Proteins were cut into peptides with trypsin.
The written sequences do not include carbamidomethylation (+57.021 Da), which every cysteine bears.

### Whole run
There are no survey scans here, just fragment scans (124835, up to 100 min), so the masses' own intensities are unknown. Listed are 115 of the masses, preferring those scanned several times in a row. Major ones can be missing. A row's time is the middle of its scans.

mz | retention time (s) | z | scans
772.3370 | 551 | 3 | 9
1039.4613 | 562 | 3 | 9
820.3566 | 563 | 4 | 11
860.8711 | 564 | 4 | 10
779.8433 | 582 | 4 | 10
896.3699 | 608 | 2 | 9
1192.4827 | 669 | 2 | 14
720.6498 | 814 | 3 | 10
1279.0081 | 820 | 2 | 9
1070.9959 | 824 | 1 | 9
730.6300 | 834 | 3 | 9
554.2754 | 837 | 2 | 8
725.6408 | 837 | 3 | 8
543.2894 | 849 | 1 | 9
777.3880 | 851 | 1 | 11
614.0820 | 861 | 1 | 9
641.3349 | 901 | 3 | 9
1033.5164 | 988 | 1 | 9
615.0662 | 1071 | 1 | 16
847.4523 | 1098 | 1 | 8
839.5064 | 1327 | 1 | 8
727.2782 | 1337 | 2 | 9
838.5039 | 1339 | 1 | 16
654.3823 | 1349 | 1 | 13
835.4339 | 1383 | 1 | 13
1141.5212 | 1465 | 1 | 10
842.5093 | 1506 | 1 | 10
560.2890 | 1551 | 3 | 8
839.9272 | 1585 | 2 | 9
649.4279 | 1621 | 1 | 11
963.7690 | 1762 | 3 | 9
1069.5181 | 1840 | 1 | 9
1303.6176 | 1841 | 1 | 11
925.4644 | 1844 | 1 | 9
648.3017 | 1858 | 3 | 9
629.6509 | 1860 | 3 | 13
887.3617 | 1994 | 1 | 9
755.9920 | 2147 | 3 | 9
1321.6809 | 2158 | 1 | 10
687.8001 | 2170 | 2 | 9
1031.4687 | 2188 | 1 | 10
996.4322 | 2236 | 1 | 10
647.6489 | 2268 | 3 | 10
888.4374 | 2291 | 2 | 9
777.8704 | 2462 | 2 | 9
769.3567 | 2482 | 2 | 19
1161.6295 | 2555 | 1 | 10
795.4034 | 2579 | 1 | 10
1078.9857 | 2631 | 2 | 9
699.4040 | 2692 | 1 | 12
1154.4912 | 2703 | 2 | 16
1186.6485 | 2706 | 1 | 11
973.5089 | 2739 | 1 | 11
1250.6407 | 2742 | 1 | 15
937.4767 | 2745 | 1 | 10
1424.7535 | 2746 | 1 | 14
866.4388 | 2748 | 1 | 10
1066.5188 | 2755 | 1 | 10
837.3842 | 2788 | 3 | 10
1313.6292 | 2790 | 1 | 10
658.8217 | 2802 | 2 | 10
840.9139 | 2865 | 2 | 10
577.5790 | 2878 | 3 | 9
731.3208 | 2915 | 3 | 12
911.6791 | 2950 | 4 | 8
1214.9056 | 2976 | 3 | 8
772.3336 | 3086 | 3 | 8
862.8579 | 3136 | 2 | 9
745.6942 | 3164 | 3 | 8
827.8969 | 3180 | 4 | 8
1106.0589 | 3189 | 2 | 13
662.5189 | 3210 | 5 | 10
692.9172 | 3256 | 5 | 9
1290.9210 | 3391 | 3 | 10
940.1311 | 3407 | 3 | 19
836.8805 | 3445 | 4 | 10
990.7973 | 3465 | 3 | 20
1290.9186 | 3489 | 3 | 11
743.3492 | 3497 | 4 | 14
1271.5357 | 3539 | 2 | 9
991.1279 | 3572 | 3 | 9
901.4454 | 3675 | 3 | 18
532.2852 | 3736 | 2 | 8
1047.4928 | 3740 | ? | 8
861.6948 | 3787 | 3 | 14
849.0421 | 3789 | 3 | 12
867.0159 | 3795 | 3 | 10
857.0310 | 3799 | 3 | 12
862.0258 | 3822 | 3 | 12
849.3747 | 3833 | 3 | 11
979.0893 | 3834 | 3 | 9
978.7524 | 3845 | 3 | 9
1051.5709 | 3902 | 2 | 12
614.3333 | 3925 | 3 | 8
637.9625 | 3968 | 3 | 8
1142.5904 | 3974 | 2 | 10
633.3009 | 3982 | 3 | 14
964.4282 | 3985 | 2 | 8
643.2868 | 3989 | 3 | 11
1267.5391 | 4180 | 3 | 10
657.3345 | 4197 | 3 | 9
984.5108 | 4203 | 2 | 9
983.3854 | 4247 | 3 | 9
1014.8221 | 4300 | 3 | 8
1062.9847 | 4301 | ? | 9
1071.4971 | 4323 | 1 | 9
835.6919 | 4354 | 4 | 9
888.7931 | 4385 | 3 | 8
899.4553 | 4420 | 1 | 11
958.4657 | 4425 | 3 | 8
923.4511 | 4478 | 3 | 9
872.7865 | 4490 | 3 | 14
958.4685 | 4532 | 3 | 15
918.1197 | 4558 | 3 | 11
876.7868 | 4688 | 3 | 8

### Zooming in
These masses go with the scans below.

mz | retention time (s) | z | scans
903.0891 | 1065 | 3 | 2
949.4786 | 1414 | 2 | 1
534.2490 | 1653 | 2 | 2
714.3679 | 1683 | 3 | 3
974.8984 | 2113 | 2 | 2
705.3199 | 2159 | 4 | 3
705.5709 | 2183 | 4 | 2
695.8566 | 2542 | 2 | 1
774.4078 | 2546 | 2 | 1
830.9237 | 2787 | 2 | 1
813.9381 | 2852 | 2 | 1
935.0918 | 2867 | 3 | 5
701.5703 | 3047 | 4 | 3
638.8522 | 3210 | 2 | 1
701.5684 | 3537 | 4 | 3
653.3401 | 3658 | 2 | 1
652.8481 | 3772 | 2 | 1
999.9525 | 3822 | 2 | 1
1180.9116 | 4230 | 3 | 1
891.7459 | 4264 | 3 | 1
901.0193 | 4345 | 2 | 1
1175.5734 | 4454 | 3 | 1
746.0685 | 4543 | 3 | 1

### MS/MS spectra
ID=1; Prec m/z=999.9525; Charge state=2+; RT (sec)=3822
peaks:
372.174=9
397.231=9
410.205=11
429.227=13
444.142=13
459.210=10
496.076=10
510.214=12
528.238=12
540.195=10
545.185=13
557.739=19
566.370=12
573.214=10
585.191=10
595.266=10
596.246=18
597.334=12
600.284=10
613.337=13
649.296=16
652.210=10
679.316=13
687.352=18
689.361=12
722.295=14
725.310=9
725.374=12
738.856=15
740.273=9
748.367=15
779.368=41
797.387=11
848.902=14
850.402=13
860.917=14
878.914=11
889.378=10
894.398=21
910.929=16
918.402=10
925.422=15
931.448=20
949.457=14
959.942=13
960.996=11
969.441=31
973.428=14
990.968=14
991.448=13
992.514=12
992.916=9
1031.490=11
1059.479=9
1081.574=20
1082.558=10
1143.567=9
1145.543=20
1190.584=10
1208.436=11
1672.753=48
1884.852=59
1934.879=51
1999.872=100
Top hit: NPDDPDTVDVIM[+15.9949]HMLDR (50%); NPDDPDTVDVIMHM[+15.9949]LDR (40%)
Peak annotations, taking the likeliest candidate:
ion	m/z
internal PDDPD	540.195
y13++	779.368
y15++	894.398
y7+	931.448
p-NH3++	991.448
y9+	1145.543
y14+	1672.753
y16+	1884.852

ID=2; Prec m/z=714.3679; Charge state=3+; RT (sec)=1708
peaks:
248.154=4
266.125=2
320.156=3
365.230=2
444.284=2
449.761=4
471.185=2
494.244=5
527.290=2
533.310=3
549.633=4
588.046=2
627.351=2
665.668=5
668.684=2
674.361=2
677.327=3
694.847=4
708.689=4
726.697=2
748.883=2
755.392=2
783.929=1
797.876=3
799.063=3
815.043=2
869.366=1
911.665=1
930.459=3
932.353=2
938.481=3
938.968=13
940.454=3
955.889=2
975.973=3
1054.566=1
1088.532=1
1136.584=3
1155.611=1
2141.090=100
Top hit: HKVYACEVTHQGLSSPVTK (90%)
Peak annotations:
ion	m/z
b2-H2O+	248.154
b3+	365.230
y4+	444.284
y9-H2O++	449.761
b8++	494.244
y10++	527.290
y12++	627.351
y18+++	668.684
b11++	677.327
p-NH3+++	708.689
y17++	938.481
b17-NH3++	938.968
b9+	1088.532
p+	2141.090

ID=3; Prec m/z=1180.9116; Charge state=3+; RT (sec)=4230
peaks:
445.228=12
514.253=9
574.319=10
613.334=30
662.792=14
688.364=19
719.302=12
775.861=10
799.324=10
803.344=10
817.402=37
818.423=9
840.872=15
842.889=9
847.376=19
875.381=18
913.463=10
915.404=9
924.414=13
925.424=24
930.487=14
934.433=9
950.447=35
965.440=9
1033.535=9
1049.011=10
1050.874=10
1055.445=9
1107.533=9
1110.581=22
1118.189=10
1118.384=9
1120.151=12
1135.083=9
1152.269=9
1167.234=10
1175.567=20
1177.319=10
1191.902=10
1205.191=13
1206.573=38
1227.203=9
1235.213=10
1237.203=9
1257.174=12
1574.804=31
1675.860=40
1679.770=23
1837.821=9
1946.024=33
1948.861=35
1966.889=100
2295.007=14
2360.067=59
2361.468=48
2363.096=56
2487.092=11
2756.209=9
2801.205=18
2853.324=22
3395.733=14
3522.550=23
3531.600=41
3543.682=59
Top hit: AMTVDREFPEM[+15.9949]NLESVTPMTLTTLEGGNLEAK (90%)
Peak annotations:
ion	m/z
internal TTLE	445.228
y5+	574.319
y6-H2O+	613.334
y7+	688.364
b12++	719.302
b13++	775.861
y8+	817.402
b15-NH3++	875.381
y9-NH3+	913.463
b16-H2O++	924.414
y9+	930.487
b8+	950.447
y15+	1574.804
y16+	1675.860
b14+	1679.770
b17-H2O+	1948.861
b17+	1966.889
b25+	2853.324

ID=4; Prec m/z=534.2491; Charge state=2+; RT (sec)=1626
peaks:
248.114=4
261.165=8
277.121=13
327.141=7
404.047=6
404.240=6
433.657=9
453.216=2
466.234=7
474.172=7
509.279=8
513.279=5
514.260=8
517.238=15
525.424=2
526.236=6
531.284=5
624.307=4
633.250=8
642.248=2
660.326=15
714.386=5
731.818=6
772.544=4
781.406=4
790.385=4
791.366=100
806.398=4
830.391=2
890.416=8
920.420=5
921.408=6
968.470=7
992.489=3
Top hit: FEMEQN[+0.9840]LR (55%); FEMEQ[+0.9840]NLR (40%)
Peak annotations, taking the likeliest candidate:
ion	m/z
y4-NH3+	514.260
y4+	531.284
y5+	660.326
y6+	791.366

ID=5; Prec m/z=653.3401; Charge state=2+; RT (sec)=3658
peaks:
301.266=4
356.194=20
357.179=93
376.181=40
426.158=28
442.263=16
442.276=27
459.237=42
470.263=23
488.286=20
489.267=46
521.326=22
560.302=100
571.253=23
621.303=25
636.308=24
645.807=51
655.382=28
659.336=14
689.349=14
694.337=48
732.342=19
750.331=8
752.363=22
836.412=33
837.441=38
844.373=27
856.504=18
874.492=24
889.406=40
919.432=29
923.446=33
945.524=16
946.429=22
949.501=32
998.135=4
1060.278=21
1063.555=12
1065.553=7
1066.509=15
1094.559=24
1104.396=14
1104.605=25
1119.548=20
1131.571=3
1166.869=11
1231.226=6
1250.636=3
Top hit: LENLFEALNN[+0.9840]K (70%); LENLFEALN[+0.9840]NK (30%)
Peak annotations, taking the likeliest candidate:
ion	m/z
b3+	357.179
y3+	376.181
b4+	470.263
y4+	489.267
y5+	560.302
y6+	689.349
y7+	836.412
y8+	949.501
y9+	1063.555

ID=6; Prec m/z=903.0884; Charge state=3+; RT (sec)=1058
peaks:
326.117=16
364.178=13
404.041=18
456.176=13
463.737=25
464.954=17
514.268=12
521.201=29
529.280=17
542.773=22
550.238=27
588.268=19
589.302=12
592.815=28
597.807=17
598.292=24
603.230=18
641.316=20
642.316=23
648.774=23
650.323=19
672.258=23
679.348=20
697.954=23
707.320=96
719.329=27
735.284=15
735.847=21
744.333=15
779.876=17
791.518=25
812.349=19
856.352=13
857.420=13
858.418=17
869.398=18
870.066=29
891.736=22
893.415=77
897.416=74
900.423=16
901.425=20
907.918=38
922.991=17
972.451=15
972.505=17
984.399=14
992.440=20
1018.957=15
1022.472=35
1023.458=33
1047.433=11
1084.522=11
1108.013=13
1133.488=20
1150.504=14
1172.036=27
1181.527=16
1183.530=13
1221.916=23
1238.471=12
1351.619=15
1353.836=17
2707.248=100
Top hit: not identified

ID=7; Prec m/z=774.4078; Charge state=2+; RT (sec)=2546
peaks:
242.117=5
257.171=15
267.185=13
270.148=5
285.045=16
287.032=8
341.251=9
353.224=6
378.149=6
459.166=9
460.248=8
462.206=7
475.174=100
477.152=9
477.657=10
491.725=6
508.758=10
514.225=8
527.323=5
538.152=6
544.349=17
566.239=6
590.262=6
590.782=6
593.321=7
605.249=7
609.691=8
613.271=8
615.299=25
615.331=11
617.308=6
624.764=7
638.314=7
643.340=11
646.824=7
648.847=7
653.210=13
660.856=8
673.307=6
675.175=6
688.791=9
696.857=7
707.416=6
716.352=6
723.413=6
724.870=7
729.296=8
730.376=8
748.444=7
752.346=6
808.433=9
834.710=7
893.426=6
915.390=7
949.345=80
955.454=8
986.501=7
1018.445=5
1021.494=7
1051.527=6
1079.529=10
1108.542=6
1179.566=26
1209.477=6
Top hit: VGVITGQYSLEPER (90%)
Peak annotations:
ion	m/z
b6+	527.323
y11-NH3++	638.314
y5+	643.340
y11++	646.824
y13-NH3++	716.352
y13++	724.870
y6+	730.376
y7+	893.426
y8+	1021.494
y10+	1179.566

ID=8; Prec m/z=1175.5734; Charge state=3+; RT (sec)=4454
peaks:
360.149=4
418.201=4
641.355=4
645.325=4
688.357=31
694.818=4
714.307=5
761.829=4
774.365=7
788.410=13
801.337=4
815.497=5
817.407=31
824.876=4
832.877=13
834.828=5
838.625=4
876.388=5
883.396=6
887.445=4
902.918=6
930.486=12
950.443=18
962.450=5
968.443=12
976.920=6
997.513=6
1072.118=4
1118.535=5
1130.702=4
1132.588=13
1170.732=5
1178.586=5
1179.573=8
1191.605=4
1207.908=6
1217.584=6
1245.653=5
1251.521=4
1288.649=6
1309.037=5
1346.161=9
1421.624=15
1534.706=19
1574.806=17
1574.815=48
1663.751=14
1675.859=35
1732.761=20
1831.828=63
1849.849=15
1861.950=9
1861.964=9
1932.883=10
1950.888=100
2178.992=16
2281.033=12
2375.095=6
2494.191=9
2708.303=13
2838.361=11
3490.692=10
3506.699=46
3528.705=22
Relative to scan 3, this peptide measures about 16.01 Da lighter. Recurring here: scan 3's b8+, y7+, y8+, y9+, y15+ and y16+. Moved by the same mass: scan 3's b14+ to 1663.751, b17+ to 1950.888.
Top hit: AMTVDREFPEMNLESVTPMTLTTLEGGNLEAK (90%)
Peak annotations:
ion	m/z
internal PMTLTT	645.325
y7+	688.357
y8+	817.407
y9+	930.486
b8+	950.443
y11+	1132.588
b12+	1421.624
b13+	1534.706
y15+	1574.806
b14+	1663.751
y16+	1675.859
b15-H2O+	1732.761
b16-H2O+	1831.828
b16+	1849.849
y18+	1861.964
b17-H2O+	1932.883
b17+	1950.888
b19+	2178.992
b21-H2O+	2375.095
b22+	2494.191
b24+	2708.303

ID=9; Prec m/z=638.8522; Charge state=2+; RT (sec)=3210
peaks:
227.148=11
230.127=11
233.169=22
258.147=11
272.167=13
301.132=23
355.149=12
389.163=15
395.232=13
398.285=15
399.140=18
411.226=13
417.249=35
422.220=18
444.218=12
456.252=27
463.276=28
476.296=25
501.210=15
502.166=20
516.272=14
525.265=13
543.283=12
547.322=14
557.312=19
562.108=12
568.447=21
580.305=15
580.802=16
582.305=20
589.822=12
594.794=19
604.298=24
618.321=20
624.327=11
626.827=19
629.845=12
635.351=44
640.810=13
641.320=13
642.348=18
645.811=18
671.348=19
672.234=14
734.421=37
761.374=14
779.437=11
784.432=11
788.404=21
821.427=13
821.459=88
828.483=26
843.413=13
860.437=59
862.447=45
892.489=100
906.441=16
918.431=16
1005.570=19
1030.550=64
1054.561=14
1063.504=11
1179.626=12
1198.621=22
Top hit: VN[+0.9840]GLASVFAAGAAK (80%); anything else (20%)
Peak annotations:
ion	m/z
internal ASV	258.147
y9++	411.226
y5+	417.249
b5+	456.252
b6-H2O+	525.265
b6+	543.283
y13-H2O++	580.305
y13-NH3++	580.802
y7-NH3+	618.321
b7-H2O+	624.327
p-H2O++	629.845
y7+	635.351
b7+	642.348
y8+	734.421
y9+	821.459
b9-NH3+	843.413
b9+	860.437
y10+	892.489
y11+	1005.570

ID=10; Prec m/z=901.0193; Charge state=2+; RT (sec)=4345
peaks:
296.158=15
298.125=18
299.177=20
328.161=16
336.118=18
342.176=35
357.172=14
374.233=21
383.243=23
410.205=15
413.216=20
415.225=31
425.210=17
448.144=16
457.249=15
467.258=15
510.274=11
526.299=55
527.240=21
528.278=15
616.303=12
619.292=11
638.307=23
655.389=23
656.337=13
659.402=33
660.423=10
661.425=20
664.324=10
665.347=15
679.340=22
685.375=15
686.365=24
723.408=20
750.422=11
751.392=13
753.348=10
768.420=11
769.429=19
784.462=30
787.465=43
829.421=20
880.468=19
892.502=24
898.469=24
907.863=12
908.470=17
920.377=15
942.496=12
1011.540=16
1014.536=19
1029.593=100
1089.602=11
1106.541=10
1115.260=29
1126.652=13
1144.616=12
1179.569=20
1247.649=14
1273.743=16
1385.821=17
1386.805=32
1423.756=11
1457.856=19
Top hit: unassigned

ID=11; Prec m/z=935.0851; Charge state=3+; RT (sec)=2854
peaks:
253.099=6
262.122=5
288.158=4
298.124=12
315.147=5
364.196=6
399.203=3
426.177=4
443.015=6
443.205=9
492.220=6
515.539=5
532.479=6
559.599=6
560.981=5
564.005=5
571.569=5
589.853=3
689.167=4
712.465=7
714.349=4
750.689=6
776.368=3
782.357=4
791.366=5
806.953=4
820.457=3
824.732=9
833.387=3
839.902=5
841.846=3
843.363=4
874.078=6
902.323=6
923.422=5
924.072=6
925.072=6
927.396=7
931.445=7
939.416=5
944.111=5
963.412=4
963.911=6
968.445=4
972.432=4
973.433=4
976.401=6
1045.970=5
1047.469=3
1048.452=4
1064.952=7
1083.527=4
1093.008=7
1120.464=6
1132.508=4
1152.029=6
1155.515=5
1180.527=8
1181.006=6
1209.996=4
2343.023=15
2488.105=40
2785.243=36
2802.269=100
Top hit: WQQGNVFSCSVMHEALHN[+0.9840]HYTQK isolated at M+1 (20%); WQQGNVFSCSVMHEALHN[+0.9840]HYTQ[+0.9840]K (5%); anything else (75%)
Peak annotations, taking the likeliest candidate:
ion	m/z
b2-NH3+	298.124
b2+	315.147
internal QGNV	399.203
b3-NH3+	426.177
b3+	443.205
y6+	791.366
y14-NH3++	839.902
b7-NH3+	843.363
y16-NH3++	963.412
y16-NH3++ isotope	963.911
b19++	1132.508
y19++	1152.029
y20++	1180.527
y20-NH3+	2343.023
y21+	2488.105
p+	2802.269

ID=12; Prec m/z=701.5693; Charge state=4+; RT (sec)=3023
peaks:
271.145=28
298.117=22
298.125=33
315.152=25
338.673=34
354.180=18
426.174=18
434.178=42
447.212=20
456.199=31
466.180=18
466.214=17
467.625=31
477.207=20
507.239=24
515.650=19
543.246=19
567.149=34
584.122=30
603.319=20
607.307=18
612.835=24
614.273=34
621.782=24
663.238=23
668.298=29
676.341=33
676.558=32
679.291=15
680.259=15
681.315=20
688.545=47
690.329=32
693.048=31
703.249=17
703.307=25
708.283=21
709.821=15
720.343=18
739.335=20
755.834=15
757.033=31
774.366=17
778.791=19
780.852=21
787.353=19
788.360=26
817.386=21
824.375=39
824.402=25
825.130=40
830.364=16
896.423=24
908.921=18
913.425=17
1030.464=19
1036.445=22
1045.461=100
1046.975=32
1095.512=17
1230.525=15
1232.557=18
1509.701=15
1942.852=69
Top hit: unknown

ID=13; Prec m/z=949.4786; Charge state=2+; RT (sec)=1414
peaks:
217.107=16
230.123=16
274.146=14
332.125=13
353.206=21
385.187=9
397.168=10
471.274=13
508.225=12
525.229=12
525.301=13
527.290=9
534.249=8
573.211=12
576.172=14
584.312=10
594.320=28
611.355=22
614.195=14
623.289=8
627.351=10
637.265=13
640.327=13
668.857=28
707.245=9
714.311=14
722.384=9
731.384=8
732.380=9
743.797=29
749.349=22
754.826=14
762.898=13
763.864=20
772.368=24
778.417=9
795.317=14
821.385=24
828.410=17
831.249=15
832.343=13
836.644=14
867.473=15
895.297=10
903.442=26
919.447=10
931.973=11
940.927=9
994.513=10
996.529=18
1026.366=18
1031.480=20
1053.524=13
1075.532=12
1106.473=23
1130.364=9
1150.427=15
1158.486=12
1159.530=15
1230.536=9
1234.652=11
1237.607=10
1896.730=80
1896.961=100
Top hit: LLQQQQQQGDFGGPTPR (99%)
Peak annotations:
ion	m/z
y5+	527.290
y6+	584.312
b5-NH3+	594.320
b5+	611.355
b6-NH3+	722.384
y7+	731.384
y14-NH3++	763.864
y14++	772.368
y8-H2O+	828.410
b7+	867.473
y9+	903.442
y10+	1031.480
y11+	1159.530

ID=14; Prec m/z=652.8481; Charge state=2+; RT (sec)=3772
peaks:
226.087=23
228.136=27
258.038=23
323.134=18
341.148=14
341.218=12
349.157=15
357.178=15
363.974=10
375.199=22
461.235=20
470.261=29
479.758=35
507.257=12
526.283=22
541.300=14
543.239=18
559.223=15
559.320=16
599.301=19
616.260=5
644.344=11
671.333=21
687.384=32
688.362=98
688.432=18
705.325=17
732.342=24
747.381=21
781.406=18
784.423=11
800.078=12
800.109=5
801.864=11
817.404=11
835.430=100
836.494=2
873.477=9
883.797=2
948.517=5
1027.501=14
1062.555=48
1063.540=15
Top hit: LENLFEALNNK (99%)
Peak annotations:
ion	m/z
internal NL	228.136
b3+	357.178
y3+	375.199
b4+	470.261
y5+	559.320
y6-NH3+	671.333
y6+	688.362
b7+	817.404
y7+	835.430
y8+	948.517
b9-NH3+	1027.501
y9+	1062.555

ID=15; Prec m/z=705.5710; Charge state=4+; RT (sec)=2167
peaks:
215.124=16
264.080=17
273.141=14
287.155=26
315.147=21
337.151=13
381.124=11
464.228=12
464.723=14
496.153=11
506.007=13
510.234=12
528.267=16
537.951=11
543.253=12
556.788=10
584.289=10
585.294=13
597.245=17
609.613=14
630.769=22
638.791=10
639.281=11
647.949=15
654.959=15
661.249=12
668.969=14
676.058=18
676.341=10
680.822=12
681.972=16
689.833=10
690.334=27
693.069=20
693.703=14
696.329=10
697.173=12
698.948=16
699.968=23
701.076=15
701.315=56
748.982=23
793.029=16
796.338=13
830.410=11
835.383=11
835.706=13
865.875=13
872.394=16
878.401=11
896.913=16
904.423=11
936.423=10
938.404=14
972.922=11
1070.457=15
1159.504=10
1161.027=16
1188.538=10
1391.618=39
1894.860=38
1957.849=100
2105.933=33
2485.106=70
Top hit: WQQGNVFSCSVM[+15.9949]HEALHN[+0.9840]HYTQK isolated at M+1 (80%); anything else (20%)
Peak annotations:
ion	m/z
a2+	287.155
b2+	315.147
y7++	464.723
y9++	556.788
b5-NH3+	597.245
y5+	676.341
y11-H2O++	680.822
y11++	689.833
y11++ isotope	690.334
p-NH3++++	701.076
y21+++	835.383
y15-CH4SO++	904.423
y15++	936.423
y20++	1188.538
y16-CH4SO+	1894.860
y17+	2105.933

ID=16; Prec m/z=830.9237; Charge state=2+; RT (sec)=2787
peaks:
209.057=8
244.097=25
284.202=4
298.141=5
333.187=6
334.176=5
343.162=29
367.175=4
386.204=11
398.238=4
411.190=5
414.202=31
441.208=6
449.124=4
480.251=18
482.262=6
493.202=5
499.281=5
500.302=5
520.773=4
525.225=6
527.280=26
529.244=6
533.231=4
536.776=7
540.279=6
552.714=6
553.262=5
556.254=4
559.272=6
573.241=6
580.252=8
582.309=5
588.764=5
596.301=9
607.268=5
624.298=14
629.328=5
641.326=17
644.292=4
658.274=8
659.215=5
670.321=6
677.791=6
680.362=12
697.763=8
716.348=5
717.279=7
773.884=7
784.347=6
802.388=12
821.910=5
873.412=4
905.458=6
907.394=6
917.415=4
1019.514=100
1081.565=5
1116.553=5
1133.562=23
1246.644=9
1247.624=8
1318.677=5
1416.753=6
Top hit: N[+0.9840]QVALNPQNTVFDAK isolated at M+1 (90%)
Peak annotations:
ion	m/z
b3+	343.162
a4+	386.204
internal VALN	398.238
b4+	414.202
internal PQNT	441.208
y4+	480.251
b5+	527.280
internal PQNTV	540.279
b6-NH3+	624.298
b6+	641.326
y6+	680.362
p-NH3++	821.910
y9+	1019.514
y10+	1133.562
y11+	1246.644
y13+	1416.753

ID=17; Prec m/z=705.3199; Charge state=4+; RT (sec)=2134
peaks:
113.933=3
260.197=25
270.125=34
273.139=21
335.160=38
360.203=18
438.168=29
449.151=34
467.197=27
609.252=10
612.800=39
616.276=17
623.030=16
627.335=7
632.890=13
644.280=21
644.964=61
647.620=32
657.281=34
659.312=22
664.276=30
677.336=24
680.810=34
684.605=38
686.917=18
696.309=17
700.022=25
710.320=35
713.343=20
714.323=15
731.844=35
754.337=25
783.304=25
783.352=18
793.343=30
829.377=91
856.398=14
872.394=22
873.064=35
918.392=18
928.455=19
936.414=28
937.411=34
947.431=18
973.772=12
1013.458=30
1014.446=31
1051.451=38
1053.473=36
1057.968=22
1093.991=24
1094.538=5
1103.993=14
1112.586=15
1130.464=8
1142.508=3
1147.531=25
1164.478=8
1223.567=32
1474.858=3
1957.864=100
Top hit: WQQGNVFSCSVM[+15.9949]HEALHNHYTQ[+0.9840]K (15%); WQQGNVFSCSVM[+15.9949]HEALHN[+0.9840]HYTQK (10%); anything else (75%)
Peak annotations, taking the likeliest candidate:
ion	m/z
y5-H2O+	659.312
y5+	677.336
y11-H2O++	680.810
b6-NH3+	696.309
b6+	713.343
y12-H2O++	754.337
y14++	856.398
y15++	936.414
b16-NH3++	937.411
b8+	947.431
b17++	1014.446
y17++	1053.473
y18-H2O++	1093.991
y9-H2O+	1094.538
y10-H2O+	1223.567

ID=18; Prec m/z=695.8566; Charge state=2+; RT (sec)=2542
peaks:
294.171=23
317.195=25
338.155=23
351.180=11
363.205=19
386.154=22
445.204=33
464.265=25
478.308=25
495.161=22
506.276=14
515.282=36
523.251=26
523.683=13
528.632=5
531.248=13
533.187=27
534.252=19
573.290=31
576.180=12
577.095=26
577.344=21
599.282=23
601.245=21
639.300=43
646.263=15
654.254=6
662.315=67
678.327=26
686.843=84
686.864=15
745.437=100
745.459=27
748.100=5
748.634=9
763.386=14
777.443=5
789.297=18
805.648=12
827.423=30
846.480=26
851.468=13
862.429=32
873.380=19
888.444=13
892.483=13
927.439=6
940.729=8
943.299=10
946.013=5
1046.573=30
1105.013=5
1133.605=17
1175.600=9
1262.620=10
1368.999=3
Top hit: LDDSNTPALFAAR (99%)
Peak annotations:
ion	m/z
y3+	317.195
y4+	464.265
y10-H2O++	515.282
y11-NH3++	573.290
y5+	577.344
y12++	639.300
b6+	646.263
p-H2O++	686.843
y7+	745.437
y8+	846.480
b9+	927.439

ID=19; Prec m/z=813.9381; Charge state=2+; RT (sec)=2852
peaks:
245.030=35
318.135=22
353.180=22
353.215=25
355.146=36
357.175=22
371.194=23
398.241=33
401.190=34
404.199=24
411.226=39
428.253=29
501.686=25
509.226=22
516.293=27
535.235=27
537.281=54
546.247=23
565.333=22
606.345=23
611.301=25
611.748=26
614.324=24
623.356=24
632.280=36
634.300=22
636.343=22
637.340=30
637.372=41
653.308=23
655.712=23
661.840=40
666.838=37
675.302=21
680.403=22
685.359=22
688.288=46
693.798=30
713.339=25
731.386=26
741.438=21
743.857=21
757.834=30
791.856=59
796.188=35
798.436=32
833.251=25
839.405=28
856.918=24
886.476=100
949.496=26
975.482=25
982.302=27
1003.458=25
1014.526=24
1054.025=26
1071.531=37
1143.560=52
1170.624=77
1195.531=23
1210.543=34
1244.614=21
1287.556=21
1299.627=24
Top hit: VLGLTEQGVDVVQGGR (90%)
Peak annotations:
ion	m/z
y5+	516.293
b8+	798.436
y9+	886.476
y10+	1014.526
y11+	1143.560
y12+	1244.614

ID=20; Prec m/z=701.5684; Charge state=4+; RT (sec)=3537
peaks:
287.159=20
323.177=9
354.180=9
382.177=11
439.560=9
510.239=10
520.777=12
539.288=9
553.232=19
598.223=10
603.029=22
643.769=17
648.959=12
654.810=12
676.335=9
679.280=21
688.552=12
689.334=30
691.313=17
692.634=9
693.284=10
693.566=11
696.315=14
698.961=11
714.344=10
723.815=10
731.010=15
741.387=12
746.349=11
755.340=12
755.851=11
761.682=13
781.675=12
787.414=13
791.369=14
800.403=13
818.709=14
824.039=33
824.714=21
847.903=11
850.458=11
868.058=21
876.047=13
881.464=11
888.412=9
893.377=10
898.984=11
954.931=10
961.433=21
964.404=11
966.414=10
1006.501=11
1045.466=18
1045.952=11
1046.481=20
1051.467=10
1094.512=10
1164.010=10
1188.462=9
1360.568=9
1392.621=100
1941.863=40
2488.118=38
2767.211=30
Top hit: WQQGN[+0.9840]VFSCSVMHEALHNHYTQK isolated at M+1 (25%); WQQGN[+0.9840]VFSCSVMHEALHN[+0.9840]HYTQK (10%); WQ[+0.9840]QGNVFSCSVMHEALHNHYTQK isolated at M+1 (10%); WQ[+0.9840]QGNVFSCSVMHEALHN[+0.9840]HYTQK (5%); anything else (50%)
Peak annotations, taking the likeliest candidate:
ion	m/z
y8++	520.777
y4+	539.288
b5-NH3+	598.223
y5+	676.335
y11++	689.334
b6-H2O+	696.315
y12-NH3++	746.349
b19+++	755.340
y14++	847.903
y18++	1094.512
y16+	1941.863
y21+	2488.118

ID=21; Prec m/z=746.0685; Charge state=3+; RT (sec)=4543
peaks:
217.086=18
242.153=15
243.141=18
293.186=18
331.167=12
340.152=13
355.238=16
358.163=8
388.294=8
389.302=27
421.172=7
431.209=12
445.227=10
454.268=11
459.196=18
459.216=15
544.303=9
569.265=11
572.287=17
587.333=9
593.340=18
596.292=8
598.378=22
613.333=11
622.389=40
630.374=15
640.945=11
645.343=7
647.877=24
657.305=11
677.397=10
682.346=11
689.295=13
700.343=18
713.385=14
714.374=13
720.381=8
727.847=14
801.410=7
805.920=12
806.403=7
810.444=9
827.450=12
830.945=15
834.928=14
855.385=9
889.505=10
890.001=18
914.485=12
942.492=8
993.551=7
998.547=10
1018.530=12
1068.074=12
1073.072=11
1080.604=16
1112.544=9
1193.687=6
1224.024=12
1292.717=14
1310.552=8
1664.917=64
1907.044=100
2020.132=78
Top hit: TDLEIQLETLSEELAYLKK (99%)
Peak annotations:
ion	m/z
b2+	217.086
internal IQ	242.153
internal DLE-H2O	340.152
internal IQL	355.238
internal DLE	358.163
y3+	388.294
b4+	459.216
a5+	544.303
b5+	572.287
y5+	622.389
y11++	647.877
b6-H2O+	682.346
b6+	700.343
y15++	889.505
y15++ isotope	890.001
a8+	914.485
b8+	942.492
y8+	993.551
y18++	1068.074
y9+	1080.604
y10+	1193.687
y14+	1664.917
y16+	1907.044
y17+	2020.132

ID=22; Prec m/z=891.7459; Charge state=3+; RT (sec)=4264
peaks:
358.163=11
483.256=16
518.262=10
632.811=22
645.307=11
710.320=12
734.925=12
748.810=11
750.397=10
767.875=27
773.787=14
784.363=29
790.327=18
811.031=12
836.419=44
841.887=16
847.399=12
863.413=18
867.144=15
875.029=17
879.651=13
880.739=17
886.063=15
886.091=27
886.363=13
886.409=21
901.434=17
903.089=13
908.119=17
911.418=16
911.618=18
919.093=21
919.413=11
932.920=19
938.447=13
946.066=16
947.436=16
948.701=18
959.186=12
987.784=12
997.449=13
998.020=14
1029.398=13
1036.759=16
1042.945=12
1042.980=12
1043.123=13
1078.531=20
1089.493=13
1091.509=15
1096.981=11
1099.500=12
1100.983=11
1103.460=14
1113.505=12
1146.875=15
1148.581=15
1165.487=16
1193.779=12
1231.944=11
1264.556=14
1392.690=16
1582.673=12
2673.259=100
Top hit: DTDLDREFFVGNWNQSGFLAEGR (60%); anything else (40%)
Peak annotations:
ion	m/z
y11++	632.811
y14++	767.875
b15++	919.413
y10+	1078.531

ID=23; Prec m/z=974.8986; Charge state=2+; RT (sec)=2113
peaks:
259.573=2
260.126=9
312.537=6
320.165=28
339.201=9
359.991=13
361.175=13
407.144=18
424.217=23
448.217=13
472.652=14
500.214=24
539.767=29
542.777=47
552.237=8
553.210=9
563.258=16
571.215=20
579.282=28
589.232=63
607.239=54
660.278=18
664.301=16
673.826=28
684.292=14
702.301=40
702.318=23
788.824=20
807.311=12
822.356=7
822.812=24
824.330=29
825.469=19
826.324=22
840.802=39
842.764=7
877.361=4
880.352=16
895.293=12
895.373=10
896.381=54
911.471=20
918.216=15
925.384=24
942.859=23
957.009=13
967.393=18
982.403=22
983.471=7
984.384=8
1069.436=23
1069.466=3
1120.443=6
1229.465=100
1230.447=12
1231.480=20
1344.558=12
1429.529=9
Top hit: [+42.0106]-AASTM[+15.9949]SICSSACTDSWR (99%)
Peak annotations:
ion	m/z
internal AST	260.126
y4+	563.258
b6-H2O+	589.232
b6+	607.239
y5+	664.301
b7-H2O+	702.318
y6-NH3+	807.311
y6+	824.330
y7-H2O+	877.361
b8+	880.352
y7+	895.373
b9+	967.393
y8+	982.403
y9+	1069.436
y10+	1229.465

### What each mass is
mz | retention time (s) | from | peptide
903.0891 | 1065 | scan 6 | unknown
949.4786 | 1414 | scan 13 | LLQQQQQQGDFGGPTPR
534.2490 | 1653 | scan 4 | FEMEQN[+0.9840]LR (site uncertain)
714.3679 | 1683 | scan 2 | HKVYACEVTHQGLSSPVTK
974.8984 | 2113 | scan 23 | [+42.0106]-AASTM[+15.9949]SICSSACTDSWR
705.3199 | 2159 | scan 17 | WQQGNVFSCSVM[+15.9949]HEALHNHYTQ[+0.9840]K (only a guess)
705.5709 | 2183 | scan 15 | WQQGNVFSCSVM[+15.9949]HEALHN[+0.9840]HYTQK isolated at M+1 (uncertain)
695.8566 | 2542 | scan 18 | LDDSNTPALFAAR
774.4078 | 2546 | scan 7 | VGVITGQYSLEPER
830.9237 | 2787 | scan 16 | N[+0.9840]QVALNPQNTVFDAK isolated at M+1
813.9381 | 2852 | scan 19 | VLGLTEQGVDVVQGGR
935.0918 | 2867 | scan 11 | WQQGNVFSCSVMHEALHN[+0.9840]HYTQK isolated at M+1 (only a guess)
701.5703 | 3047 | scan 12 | unknown
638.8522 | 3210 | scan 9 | VN[+0.9840]GLASVFAAGAAK (uncertain)
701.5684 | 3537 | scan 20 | WQQGN[+0.9840]VFSCSVMHEALHNHYTQK isolated at M+1 (only a guess)
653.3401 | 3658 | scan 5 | LENLFEALNN[+0.9840]K (site uncertain)
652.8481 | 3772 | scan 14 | LENLFEALNNK
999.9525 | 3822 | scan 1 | NPDDPDTVDVIM[+15.9949]HMLDR (site uncertain)
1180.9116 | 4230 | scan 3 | AMTVDREFPEM[+15.9949]NLESVTPMTLTTLEGGNLEAK
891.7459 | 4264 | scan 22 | DTDLDREFFVGNWNQSGFLAEGR (uncertain)
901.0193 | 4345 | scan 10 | unknown
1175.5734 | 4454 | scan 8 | AMTVDREFPEMNLESVTPMTLTTLEGGNLEAK
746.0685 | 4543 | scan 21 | TDLEIQLETLSEELAYLKK